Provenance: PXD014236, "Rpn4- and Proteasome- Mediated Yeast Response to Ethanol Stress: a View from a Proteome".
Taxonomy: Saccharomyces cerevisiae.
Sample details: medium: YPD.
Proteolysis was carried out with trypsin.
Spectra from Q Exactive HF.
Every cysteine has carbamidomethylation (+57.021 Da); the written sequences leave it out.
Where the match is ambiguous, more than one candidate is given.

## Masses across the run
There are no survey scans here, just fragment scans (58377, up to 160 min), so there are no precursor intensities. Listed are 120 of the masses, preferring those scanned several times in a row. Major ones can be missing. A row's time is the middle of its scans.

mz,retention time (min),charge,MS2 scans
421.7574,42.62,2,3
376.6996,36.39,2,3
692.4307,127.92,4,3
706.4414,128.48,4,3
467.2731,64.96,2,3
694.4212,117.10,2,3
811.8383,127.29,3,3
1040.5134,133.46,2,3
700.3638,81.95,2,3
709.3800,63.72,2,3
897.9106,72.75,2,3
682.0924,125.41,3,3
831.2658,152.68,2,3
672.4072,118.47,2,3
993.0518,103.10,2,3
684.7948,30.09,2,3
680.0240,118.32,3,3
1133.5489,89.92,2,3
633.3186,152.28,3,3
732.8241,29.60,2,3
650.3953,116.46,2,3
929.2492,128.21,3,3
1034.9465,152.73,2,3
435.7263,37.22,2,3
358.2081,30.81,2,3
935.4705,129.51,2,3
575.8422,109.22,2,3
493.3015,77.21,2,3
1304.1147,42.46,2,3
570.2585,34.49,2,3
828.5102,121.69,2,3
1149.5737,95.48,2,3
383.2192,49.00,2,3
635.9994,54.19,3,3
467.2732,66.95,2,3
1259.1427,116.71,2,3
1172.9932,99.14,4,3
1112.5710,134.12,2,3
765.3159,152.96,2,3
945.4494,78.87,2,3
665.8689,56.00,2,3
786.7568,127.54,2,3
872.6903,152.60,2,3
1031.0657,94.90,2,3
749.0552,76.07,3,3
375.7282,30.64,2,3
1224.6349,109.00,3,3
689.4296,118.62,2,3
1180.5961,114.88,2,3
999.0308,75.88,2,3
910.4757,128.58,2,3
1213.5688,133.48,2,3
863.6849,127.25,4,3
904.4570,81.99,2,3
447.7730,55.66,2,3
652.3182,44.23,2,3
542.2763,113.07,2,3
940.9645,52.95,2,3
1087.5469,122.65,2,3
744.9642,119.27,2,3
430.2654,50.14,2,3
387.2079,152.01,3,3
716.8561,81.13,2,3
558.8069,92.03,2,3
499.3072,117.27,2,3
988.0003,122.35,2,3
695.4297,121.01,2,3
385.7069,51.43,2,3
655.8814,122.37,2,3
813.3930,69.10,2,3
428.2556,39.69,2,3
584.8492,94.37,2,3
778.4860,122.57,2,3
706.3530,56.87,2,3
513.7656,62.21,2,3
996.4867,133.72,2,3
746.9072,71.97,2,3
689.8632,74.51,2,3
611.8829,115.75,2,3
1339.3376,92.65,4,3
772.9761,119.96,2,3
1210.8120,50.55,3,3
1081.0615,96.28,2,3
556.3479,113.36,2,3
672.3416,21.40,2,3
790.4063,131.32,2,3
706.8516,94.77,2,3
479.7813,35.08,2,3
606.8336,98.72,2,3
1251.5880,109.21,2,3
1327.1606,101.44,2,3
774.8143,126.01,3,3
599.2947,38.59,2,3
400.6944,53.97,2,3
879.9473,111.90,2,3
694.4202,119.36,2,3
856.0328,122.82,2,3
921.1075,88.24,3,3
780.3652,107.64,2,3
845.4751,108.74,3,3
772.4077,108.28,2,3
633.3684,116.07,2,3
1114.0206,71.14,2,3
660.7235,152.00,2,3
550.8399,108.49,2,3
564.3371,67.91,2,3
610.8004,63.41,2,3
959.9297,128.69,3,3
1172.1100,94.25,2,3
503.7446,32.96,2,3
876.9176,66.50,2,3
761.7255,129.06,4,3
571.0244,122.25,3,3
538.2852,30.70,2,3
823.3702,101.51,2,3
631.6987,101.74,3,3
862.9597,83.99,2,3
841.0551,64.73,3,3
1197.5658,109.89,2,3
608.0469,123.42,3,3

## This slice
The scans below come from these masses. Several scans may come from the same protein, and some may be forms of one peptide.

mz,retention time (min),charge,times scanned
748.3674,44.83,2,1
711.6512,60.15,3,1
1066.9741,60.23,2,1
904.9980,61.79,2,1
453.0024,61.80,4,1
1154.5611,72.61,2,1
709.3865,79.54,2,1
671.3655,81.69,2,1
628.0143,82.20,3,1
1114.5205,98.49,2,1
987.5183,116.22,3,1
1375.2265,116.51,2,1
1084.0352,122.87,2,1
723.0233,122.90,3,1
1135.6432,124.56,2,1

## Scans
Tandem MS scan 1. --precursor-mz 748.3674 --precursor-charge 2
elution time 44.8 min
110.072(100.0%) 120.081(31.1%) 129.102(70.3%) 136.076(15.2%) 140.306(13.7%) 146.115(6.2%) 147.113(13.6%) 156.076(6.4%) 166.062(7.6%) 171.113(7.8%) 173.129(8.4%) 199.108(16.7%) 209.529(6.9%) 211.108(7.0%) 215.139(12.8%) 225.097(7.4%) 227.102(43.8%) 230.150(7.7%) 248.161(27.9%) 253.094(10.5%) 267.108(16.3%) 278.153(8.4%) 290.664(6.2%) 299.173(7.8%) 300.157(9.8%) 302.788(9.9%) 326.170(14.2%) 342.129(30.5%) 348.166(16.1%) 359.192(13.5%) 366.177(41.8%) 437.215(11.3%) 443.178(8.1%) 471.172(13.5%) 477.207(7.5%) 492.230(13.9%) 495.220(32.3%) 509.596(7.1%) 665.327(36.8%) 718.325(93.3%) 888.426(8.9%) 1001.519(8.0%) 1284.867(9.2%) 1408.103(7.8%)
Ranking:
#1 LDHELGIPEDETK 0.99
From: Isopentenyl-diphosphate delta-isomerase (IDI1, P15496)
What each peak is: imm. H 110.072; y1-H2O 129.102; y1 147.113; internal LG 171.113; internal PE-CO 199.108; b2-H2O 211.108; internal DH-CO 225.097; internal PE 227.102; y2-H2O 230.150; y2 248.161; internal DH 253.094; internal HE 267.108; internal ELG 300.157; internal PED 342.129; b3-H2O 348.166; y3-H2O 359.192; b3 366.177; internal HELG 437.215; internal PEDE 471.172; b4-H2O 477.207; y4 492.230; b4 495.220; b6 665.327; y6 718.325; y8 888.426; y9 1001.519

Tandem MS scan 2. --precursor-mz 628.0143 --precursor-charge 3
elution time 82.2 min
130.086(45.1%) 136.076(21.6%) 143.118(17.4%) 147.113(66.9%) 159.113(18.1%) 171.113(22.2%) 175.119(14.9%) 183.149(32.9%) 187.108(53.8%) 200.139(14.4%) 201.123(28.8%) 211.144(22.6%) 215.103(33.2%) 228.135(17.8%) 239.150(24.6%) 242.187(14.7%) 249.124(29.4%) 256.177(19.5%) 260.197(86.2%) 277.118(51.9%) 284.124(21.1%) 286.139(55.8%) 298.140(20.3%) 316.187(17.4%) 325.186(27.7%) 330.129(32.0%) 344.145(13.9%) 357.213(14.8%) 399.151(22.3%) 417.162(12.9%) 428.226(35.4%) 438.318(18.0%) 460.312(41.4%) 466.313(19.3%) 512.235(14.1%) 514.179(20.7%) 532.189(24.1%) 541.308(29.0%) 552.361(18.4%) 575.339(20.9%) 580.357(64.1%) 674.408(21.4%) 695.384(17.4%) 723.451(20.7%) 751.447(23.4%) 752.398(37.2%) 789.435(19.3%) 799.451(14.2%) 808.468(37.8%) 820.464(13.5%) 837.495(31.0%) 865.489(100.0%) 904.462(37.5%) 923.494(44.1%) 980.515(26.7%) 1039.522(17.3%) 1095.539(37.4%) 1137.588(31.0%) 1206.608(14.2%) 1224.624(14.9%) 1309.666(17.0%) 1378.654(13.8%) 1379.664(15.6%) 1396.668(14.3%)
Ranking:
#1 LGDVRPLNIDDVDSIIK 0.99
From: Homocitrate synthase, mitochondrial (LYS21, Q12122)
What each peak is: y1-NH3 130.086; a2 143.118; y1 147.113; b2 171.113; y2-H2O 242.187; y2 260.197; b3 286.139; internal PLN 325.186; internal DDV 330.129; internal IDD 344.145; internal DVDS 417.162; internal GDVR 428.226; y4 460.312; internal VRPL 466.313; b5 541.308; y5 575.339; y6 674.408; a7 723.451; b7 751.447; y7 789.435; a8 837.495; b8 865.489; y8 904.462

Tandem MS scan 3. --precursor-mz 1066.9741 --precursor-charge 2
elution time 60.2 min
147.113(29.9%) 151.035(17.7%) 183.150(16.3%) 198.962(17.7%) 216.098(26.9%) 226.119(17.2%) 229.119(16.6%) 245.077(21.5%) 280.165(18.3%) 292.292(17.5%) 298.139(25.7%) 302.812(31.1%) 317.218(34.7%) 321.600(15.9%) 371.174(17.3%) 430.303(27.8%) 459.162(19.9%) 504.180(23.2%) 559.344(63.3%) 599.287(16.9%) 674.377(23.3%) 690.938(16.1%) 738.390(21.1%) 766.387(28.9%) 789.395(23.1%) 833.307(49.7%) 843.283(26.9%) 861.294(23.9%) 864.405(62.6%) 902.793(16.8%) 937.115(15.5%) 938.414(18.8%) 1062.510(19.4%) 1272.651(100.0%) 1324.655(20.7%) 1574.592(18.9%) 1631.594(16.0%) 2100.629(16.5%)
Ranking:
#1 TNTCCSHPLCIDDELGLK 0.99
From: Isopentenyl-diphosphate delta-isomerase (IDI1, P15496)
What each peak is: y1 147.113; b2 216.098; internal ID 229.119; internal DE 245.077; y3 317.218; internal PLC 371.174; y4 430.303; b4-H2O 459.162; y5 559.344; internal PLCID 599.287; y6 674.377; y7 789.395; a7 833.307; b7-H2O 843.283; b7 861.294; y9 1062.510; y11 1272.651; b13 1574.592

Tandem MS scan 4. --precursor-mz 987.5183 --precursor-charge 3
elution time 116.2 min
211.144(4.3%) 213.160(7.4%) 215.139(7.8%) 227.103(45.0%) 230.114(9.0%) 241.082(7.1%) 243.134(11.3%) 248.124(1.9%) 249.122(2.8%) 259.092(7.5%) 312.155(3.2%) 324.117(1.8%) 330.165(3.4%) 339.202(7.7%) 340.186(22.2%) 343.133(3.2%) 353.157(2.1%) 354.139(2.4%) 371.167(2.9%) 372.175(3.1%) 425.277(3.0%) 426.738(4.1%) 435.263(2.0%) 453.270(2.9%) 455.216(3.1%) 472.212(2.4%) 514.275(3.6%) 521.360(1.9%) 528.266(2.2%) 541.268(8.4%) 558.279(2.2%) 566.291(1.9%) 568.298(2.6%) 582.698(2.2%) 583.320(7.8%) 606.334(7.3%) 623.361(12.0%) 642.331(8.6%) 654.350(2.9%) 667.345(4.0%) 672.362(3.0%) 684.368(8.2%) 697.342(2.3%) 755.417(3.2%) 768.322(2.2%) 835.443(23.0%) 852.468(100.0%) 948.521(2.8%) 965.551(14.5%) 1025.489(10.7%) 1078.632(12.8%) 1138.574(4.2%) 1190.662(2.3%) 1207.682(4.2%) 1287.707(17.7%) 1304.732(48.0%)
Ranking:
#1 LVQNQTPEDILEEFPEIIPLQQRPN 0.99
From: Isopentenyl-diphosphate delta-isomerase (IDI1, P15496)
What each peak is: internal IP 211.144; b2 213.160; internal LE-CO 215.139; internal PE 227.103; y2 230.114; internal EE-H2O 241.082; internal LE 243.134; internal EE 259.092; internal PLQ 339.202; internal PEI 340.186; internal QNQ 371.167; internal LEE 372.175; y7²⁺ 426.738; internal PEII 453.270; internal PEDI 455.216; internal QNQT 472.212; y4 514.275; b5-NH3 566.291; internal PEDIL 568.298; b5 583.320; internal PLQQR 623.361; y5 642.331; b6-NH3 667.345; b6 684.368; internal PEDILE 697.342; y6 755.417; y7-NH3 835.443; y7 852.468; y8-NH3 948.521; y8 965.551; b9 1025.489; y9 1078.632; b10 1138.574; y10-NH3 1190.662; y10 1207.682; y11-NH3 1287.707; y11 1304.732

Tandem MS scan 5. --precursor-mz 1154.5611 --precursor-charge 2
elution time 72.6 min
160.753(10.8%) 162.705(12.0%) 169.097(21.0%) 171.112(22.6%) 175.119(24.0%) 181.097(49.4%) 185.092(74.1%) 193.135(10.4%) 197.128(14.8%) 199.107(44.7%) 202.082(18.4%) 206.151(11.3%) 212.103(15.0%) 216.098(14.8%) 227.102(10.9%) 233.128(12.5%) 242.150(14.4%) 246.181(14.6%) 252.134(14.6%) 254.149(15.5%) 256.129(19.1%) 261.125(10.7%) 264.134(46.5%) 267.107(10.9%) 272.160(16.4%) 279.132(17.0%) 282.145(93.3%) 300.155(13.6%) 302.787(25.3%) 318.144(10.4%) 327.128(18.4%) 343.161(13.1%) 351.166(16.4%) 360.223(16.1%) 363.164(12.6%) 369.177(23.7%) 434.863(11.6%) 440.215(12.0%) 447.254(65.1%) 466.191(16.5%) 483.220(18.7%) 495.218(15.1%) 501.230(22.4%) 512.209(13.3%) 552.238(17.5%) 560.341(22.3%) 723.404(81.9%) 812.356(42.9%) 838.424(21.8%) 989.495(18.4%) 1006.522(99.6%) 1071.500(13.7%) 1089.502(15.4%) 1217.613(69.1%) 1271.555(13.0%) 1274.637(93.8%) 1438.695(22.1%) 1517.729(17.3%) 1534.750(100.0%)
Ranking:
#1 TTAPTTSNPYGPNPADYLSNVK 0.90
From: Homocitrate synthase, mitochondrial (LYS21, Q12122)
What each peak is: internal AP 169.097; internal PT-CO 171.112; internal PT-H2O 181.097; b2-H2O 185.092; internal PT 199.107; internal SN 202.082; internal NP 212.103; internal PY-CO 233.128; y2 246.181; b3-H2O 256.129; internal PY 261.125; internal PTT-H2O 282.145; internal PTT 300.155; internal PYG 318.144; y3 360.223; y4 447.254; internal PNPAD 495.218; internal PTTSN 501.230; y5 560.341; y6 723.404; y7 838.424; y9-NH3 989.495; y9 1006.522; y11 1217.613; y12 1274.637; y14-NH3 1517.729; y14 1534.750

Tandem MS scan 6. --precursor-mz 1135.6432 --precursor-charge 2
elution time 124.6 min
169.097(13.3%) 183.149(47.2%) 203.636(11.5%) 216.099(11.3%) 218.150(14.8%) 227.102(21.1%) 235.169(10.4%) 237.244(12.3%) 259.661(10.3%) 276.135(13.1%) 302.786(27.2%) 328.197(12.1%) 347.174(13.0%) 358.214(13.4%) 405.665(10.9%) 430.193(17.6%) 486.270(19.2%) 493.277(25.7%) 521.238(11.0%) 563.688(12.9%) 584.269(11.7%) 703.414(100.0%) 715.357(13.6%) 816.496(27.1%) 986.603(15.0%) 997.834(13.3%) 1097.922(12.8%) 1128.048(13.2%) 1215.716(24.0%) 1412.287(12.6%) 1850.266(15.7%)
Ranking:
#1 DTNVTALINITQAVLPIFQAK 0.90
From: NADP-dependent 3-hydroxy acid dehydrogenase (YMR226C, Q05016)
What each peak is: internal TN 216.099; y2 218.150; internal FQ 276.135; y3-H2O 328.197; internal FQA 347.174; internal PIF 358.214; b4 430.193; internal PIFQ 486.270; y4 493.277; b6-H2O 584.269; y6 703.414; b7 715.357; y7 816.496; y9 986.603; y11 1215.716

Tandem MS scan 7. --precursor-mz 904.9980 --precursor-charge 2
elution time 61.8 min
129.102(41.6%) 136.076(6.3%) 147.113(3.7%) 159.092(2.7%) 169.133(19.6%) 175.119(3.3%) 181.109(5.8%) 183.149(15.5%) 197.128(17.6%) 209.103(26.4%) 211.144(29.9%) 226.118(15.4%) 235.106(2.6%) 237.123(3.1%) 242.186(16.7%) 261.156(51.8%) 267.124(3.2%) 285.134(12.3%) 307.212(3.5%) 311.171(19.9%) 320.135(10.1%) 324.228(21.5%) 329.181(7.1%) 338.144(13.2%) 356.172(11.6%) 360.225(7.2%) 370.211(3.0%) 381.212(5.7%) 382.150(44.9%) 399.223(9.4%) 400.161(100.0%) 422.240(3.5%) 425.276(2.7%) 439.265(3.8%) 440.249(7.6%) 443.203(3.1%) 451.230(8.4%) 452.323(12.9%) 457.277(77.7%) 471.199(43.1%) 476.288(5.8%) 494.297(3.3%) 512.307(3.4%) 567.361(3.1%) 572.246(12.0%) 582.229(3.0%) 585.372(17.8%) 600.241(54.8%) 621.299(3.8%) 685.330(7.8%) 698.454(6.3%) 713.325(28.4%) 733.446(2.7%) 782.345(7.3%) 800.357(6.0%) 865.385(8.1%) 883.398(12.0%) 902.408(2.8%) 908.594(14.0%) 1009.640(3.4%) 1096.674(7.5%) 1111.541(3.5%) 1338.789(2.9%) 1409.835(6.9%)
Ranking:
#1 DFHAELSTPLLKPVNK 0.99
From: Homocitrate synthase, mitochondrial (LYS21, Q12122)
What each peak is: y1-H2O 129.102; y1 147.113; internal PV-CO 169.133; internal HA-CO 181.109; internal PL-CO 183.149; internal PV 197.128; internal HA 209.103; internal PL 211.144; a2 235.106; internal LK 242.186; y2 261.156; internal FH 285.134; internal PVN 311.171; internal HAE-H2O 320.135; internal PLL 324.228; internal HAE 338.144; internal FHA 356.172; y3 360.225; b3-H2O 382.150; internal LSTP 399.223; b3 400.161; internal TPLL 425.276; y4-H2O 439.265; y4-NH3 440.249; a4 443.203; internal HAEL 451.230; internal PLLK 452.323; y4 457.277; b4 471.199; a5 572.246; b5-H2O 582.229; y5 585.372; b5 600.241; a6 685.330; y6 698.454; b6 713.325; b7-H2O 782.345; b7 800.357; b8-H2O 883.398; y8 908.594; y9 1009.640; y10 1096.674; b10 1111.541; y12 1338.789; y13 1409.835

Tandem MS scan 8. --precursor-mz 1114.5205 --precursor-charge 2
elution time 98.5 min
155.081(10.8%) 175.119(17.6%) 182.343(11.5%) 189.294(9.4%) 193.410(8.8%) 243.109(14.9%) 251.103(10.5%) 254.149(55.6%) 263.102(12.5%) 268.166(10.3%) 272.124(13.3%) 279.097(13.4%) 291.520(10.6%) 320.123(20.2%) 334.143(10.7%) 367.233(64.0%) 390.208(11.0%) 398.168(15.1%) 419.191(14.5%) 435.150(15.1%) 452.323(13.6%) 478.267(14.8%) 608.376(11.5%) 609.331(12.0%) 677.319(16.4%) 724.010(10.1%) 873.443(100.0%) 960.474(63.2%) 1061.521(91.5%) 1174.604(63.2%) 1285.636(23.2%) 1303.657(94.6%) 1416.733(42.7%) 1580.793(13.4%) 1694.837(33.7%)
Ranking:
#1 DDFGVDYIELTSPVASEQSR 0.98
From: Homocitrate synthase, mitochondrial (LYS21, Q12122) (or a close relative)
What each peak is: y1 175.119; internal DY-CO 251.103; internal DF 263.102; internal PVA 268.166; internal GVD 272.124; internal DY 279.097; internal DFG 320.123; y3 390.208; internal DFGV 419.191; b4 435.150; y6 677.319; y8 873.443; y9 960.474; y10 1061.521; y11 1174.604; y12-H2O 1285.636; y12 1303.657; y13 1416.733; y15 1694.837

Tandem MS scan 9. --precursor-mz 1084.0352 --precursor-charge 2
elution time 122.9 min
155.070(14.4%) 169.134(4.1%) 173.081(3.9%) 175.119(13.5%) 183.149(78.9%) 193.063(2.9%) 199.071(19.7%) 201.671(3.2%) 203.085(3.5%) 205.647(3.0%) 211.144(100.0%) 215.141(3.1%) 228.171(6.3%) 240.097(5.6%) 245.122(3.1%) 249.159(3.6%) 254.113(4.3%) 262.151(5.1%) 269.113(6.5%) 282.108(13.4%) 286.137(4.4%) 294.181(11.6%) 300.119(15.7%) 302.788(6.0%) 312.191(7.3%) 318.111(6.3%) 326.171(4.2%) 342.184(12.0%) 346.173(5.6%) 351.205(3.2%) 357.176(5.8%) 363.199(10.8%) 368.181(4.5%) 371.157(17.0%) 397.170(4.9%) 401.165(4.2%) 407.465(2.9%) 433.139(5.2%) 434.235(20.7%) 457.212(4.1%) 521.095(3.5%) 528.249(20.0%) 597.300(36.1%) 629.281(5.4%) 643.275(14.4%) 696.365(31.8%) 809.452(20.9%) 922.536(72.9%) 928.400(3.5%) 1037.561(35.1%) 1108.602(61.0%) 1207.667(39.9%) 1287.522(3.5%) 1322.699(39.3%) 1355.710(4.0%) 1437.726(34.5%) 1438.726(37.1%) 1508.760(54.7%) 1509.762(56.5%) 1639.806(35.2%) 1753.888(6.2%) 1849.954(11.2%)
Ranking:
#1 DTTPLMADDVADLIVYATSR 0.99
From: NADP-dependent 3-hydroxy acid dehydrogenase (YMR226C, Q05016)
What each peak is: y1 175.119; internal PL-CO 183.149; b2-H2O 199.071; internal MA 203.085; internal PL 211.144; y2-NH3 245.122; y2 262.151; internal TPL-H2O 294.181; b3-H2O 300.119; internal TPL 312.191; internal MAD 318.111; internal PLM 342.184; y3-NH3 346.173; y3 363.199; b4-H2O 397.170; internal ADDV 401.165; internal MADD 433.139; y4 434.235; internal PLMAD 528.249; y5 597.300; internal PLMADD 643.275; y6 696.365; y7 809.452; y8 922.536; y9 1037.561; y10 1108.602; y11 1207.667; y12 1322.699; y13 1437.726; y13 isotope 1438.726; y14 1508.760; y14 isotope 1509.762; y15 1639.806; y17 1849.954

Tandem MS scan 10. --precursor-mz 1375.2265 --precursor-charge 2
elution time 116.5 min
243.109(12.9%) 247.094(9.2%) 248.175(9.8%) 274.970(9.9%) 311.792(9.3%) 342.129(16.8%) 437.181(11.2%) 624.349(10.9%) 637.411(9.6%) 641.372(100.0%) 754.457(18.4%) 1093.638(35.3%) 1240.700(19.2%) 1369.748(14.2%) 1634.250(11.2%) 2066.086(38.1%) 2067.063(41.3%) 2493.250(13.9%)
Against scan 4, the neutral mass is about 211.09 Da lighter. Shifted by that mass: scan 4's y7 to 641.372 (y5 here), y8 to 754.457 (y6 here), y11 to 1093.638 (y9 here).
Ranking:
#1 LVQNQTPEDILEEFPEIIPLQQR 0.90
From: Isopentenyl-diphosphate delta-isomerase (IDI1, P15496)
What each peak is: internal QN 243.109; internal PED 342.129; y5-NH3 624.349; y5 641.372; y6 754.457; y9 1093.638; y10 1240.700; y11 1369.748; y17 2066.086

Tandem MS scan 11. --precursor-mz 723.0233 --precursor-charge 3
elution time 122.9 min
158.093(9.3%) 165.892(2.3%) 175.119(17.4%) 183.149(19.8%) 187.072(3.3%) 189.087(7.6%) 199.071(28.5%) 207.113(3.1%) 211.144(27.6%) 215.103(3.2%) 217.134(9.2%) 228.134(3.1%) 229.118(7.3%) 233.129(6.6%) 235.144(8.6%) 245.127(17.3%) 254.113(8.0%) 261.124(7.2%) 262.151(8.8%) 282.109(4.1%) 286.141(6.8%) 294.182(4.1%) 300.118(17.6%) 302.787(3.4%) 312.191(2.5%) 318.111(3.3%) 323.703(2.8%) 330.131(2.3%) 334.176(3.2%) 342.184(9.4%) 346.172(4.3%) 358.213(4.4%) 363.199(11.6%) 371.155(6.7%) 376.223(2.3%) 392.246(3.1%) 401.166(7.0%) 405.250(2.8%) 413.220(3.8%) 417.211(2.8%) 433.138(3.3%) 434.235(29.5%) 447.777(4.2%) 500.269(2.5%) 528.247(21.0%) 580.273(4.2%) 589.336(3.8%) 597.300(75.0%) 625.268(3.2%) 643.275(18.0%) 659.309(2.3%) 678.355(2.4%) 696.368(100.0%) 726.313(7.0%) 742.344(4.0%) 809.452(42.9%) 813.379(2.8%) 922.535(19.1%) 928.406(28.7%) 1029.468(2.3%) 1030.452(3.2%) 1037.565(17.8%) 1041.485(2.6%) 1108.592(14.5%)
The same neutral mass as scan 9, in a different charge state and at about the same time. Shared peaks include scan 9's y3, y4, y5, y6, y7, y8, y9 and y10.
Ranking:
#1 DTTPLMADDVADLIVYATSR 0.99
From: NADP-dependent 3-hydroxy acid dehydrogenase (YMR226C, Q05016)
What each peak is: y1-NH3 158.093; y1 175.119; internal PL-CO 183.149; internal AD 187.072; a2 189.087; b2-H2O 199.071; internal PL 211.144; internal DV 215.103; internal DL 229.118; y2-NH3 245.127; y2 262.151; internal DVA 286.141; internal TPL-H2O 294.182; b3-H2O 300.118; internal TPL 312.191; internal MAD 318.111; internal DDV 330.131; internal VYA 334.176; internal PLM 342.184; y3-NH3 346.172; y3 363.199; internal IVY 376.223; internal ADDV 401.166; internal PLMA 413.220; y4-NH3 417.211; internal MADD 433.138; y4 434.235; internal PLMAD 528.247; y5-NH3 580.273; y5 597.300; internal PLMADD 643.275; b6 659.309; y6-H2O 678.355; y6 696.368; y7 809.452; y8 922.535; y9 1037.565; y10 1108.592

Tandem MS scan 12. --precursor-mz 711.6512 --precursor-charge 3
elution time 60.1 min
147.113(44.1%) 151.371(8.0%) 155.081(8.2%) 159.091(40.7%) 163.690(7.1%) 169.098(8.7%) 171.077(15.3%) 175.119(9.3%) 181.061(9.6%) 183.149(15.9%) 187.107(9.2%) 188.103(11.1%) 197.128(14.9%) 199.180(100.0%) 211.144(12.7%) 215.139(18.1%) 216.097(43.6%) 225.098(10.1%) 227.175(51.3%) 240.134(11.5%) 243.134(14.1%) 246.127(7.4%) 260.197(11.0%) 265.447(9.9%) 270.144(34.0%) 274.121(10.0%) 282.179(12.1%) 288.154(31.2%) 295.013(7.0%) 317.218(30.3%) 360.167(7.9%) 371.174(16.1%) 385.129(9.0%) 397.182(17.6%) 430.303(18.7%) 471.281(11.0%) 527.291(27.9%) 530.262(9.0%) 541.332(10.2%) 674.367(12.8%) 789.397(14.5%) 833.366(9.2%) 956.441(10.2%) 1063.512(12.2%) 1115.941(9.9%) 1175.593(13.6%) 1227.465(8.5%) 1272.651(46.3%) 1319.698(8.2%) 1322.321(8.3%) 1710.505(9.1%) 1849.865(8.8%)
The same neutral mass as scan 3, at another charge and at about the same time. The peaks in common include scan 3's b2, y1, y3, y4, y6, y7 and y11.
Ranking:
#1 TNTCCSHPLCIDDELGLK 0.99
From: Isopentenyl-diphosphate delta-isomerase (IDI1, P15496)
What each peak is: y1 147.113; a2 188.103; b2 216.097; y2 260.197; y3 317.218; internal PLC 371.174; internal CSH 385.129; y4 430.303; y5-H2O 541.332; y6 674.367; y7 789.397; y10 1175.593; y11 1272.651

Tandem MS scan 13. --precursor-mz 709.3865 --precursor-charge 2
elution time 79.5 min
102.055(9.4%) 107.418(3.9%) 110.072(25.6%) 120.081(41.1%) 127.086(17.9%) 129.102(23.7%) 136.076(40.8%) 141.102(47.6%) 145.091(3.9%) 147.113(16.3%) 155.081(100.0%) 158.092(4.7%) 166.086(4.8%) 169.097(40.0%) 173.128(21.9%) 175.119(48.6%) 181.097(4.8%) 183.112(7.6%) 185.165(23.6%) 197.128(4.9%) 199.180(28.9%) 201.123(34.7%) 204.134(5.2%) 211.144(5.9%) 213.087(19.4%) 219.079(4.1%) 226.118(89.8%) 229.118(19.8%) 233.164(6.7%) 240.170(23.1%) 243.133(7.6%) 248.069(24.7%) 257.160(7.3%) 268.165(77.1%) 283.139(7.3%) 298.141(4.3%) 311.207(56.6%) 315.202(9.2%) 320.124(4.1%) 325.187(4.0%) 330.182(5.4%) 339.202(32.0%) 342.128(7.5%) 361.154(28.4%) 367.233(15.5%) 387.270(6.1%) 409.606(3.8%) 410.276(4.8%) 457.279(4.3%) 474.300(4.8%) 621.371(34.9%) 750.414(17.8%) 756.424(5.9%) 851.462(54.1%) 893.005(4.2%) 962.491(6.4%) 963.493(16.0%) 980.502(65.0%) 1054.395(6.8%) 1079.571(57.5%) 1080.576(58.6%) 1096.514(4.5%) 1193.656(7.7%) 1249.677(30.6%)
Ranking:
#1 APGLVETEFSLVR 0.99
From: NADP-dependent 3-hydroxy acid dehydrogenase (YMR226C, Q05016)
What each peak is: imm. E 102.055; imm. F 120.081; internal PG-CO 127.086; a2 141.102; internal PG 155.081; y1-NH3 158.092; b2 169.097; internal SL-CO 173.128; y1 175.119; internal SL-H2O 183.112; internal SL 201.123; b3 226.118; internal VE 229.118; y2-NH3 257.160; internal PGL 268.165; a4 311.207; b4 339.202; internal PGLV 367.233; y3 387.270; y4-NH3 457.279; y4 474.300; y5 621.371; y6 750.414; y7 851.462; y8-H2O 962.491; y8 980.502; y9 1079.571; y9 isotope 1080.576; y11 1249.677

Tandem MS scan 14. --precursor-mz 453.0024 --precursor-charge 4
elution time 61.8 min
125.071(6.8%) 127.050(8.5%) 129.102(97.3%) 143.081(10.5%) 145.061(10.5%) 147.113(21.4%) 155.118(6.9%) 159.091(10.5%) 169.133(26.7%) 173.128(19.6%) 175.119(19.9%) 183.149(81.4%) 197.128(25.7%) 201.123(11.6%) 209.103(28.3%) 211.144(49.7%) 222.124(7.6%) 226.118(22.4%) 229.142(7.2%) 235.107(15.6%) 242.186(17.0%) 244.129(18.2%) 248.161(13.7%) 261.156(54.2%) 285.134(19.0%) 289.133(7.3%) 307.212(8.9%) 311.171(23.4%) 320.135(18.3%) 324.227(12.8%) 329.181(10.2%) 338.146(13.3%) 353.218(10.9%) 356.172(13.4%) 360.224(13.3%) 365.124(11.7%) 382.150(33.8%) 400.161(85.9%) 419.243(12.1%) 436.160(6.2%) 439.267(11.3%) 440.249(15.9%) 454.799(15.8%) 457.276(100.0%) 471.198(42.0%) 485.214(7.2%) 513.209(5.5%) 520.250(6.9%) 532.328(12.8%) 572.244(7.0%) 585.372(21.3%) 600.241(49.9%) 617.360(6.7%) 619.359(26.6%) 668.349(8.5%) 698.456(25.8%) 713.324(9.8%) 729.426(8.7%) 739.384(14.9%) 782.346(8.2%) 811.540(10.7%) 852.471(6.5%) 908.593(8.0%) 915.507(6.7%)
The same neutral mass as scan 7, at another charge and at about the same time. The peaks in common include that scan's b6, y1, y2, y3, y4, y5, y6 and y8.
Ranking:
#1 DFHAELSTPLLKPVNK 0.99
From: Homocitrate synthase, mitochondrial (LYS21, Q12122)
What each peak is: y1-H2O 129.102; y1 147.113; internal PV-CO 169.133; internal LS-CO 173.128; internal PL-CO 183.149; internal PV 197.128; internal LS 201.123; internal HA 209.103; internal PL 211.144; y4²⁺ 229.142; a2 235.107; internal LK 242.186; y2-NH3 244.129; y2 261.156; internal FH 285.134; internal PVN 311.171; internal HAE-H2O 320.135; internal PLL 324.227; internal HAE 338.146; internal FHA 356.172; y3 360.224; b3-H2O 382.150; b3 400.161; y4-H2O 439.267; y4-NH3 440.249; y8²⁺ 454.799; y4 457.276; b4 471.198; internal FHAE 485.214; a5 572.244; y5 585.372; b5 600.241; b12-NH3²⁺ 668.349; y6 698.456; b6 713.324; b7-H2O 782.346; y7 811.540; y8 908.593

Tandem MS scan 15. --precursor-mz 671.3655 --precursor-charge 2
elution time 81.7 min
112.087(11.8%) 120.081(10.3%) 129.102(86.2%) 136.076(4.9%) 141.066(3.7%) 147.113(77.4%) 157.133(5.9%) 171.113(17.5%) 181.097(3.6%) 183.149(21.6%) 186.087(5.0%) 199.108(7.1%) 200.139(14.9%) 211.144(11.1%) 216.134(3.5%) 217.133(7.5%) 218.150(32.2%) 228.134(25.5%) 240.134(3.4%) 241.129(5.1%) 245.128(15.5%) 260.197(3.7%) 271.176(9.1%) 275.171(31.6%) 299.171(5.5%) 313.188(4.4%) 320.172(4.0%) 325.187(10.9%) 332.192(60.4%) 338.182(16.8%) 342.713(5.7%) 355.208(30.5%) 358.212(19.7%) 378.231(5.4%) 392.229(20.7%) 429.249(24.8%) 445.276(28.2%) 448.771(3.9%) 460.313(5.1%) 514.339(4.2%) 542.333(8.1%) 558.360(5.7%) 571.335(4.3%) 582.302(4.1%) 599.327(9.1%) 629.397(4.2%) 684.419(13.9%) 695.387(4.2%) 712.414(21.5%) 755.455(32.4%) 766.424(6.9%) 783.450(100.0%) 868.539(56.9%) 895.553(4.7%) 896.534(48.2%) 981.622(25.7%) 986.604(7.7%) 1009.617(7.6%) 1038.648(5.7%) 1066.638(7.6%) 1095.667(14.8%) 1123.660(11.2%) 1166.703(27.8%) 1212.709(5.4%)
Ranking:
#1 PLNIDDVDSIIK 0.40
#2 other 0.60
From: Homocitrate synthase, mitochondrial (LYS21, Q12122), if the peptide is right
What each peak is: y1-H2O 129.102; y1 147.113; a2 183.149; b2 211.144; y2 260.197; b3 325.187; y4 460.313

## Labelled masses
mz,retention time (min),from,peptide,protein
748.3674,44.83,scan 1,LDHELGIPEDETK,IDI1
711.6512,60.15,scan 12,TNTCCSHPLCIDDELGLK,IDI1
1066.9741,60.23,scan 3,TNTCCSHPLCIDDELGLK,IDI1
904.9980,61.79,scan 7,DFHAELSTPLLKPVNK,LYS21
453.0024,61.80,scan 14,DFHAELSTPLLKPVNK,LYS21
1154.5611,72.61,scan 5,TTAPTTSNPYGPNPADYLSNVK,LYS21
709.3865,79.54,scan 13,APGLVETEFSLVR,YMR226C
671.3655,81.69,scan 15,PLNIDDVDSIIK (only a guess),"LYS21, if the peptide is right"
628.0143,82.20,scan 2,LGDVRPLNIDDVDSIIK,LYS21
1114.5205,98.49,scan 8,DDFGVDYIELTSPVASEQSR,LYS21 (or a close relative)
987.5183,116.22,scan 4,LVQNQTPEDILEEFPEIIPLQQRPN,IDI1
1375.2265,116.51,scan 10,LVQNQTPEDILEEFPEIIPLQQR,IDI1
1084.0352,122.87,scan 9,DTTPLMADDVADLIVYATSR,YMR226C
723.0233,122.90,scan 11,DTTPLMADDVADLIVYATSR,YMR226C
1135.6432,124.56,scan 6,DTNVTALINITQAVLPIFQAK,YMR226C

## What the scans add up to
- Scans 1, 3, 4, 10 and 12: 4 peptides of Isopentenyl-diphosphate delta-isomerase (IDI1, P15496). These scans cover residues 19-43, 135-152 and 170-182 of its 288 residues.
- Scans 2, 5, 7, 8 and 14: 4 peptides of Homocitrate synthase, mitochondrial (LYS21, Q12122). These scans cover residues 14-35, 68-87 and 386-418 of its 440 residues. 1 of the peptides could also come from a close relative. Scan 15 may belong here too.
- Scans 6, 9, 11 and 13: 3 peptides of NADP-dependent 3-hydroxy acid dehydrogenase (YMR226C, Q05016). These scans cover residues 125-145, 197-209 and 223-242 of its 267 residues.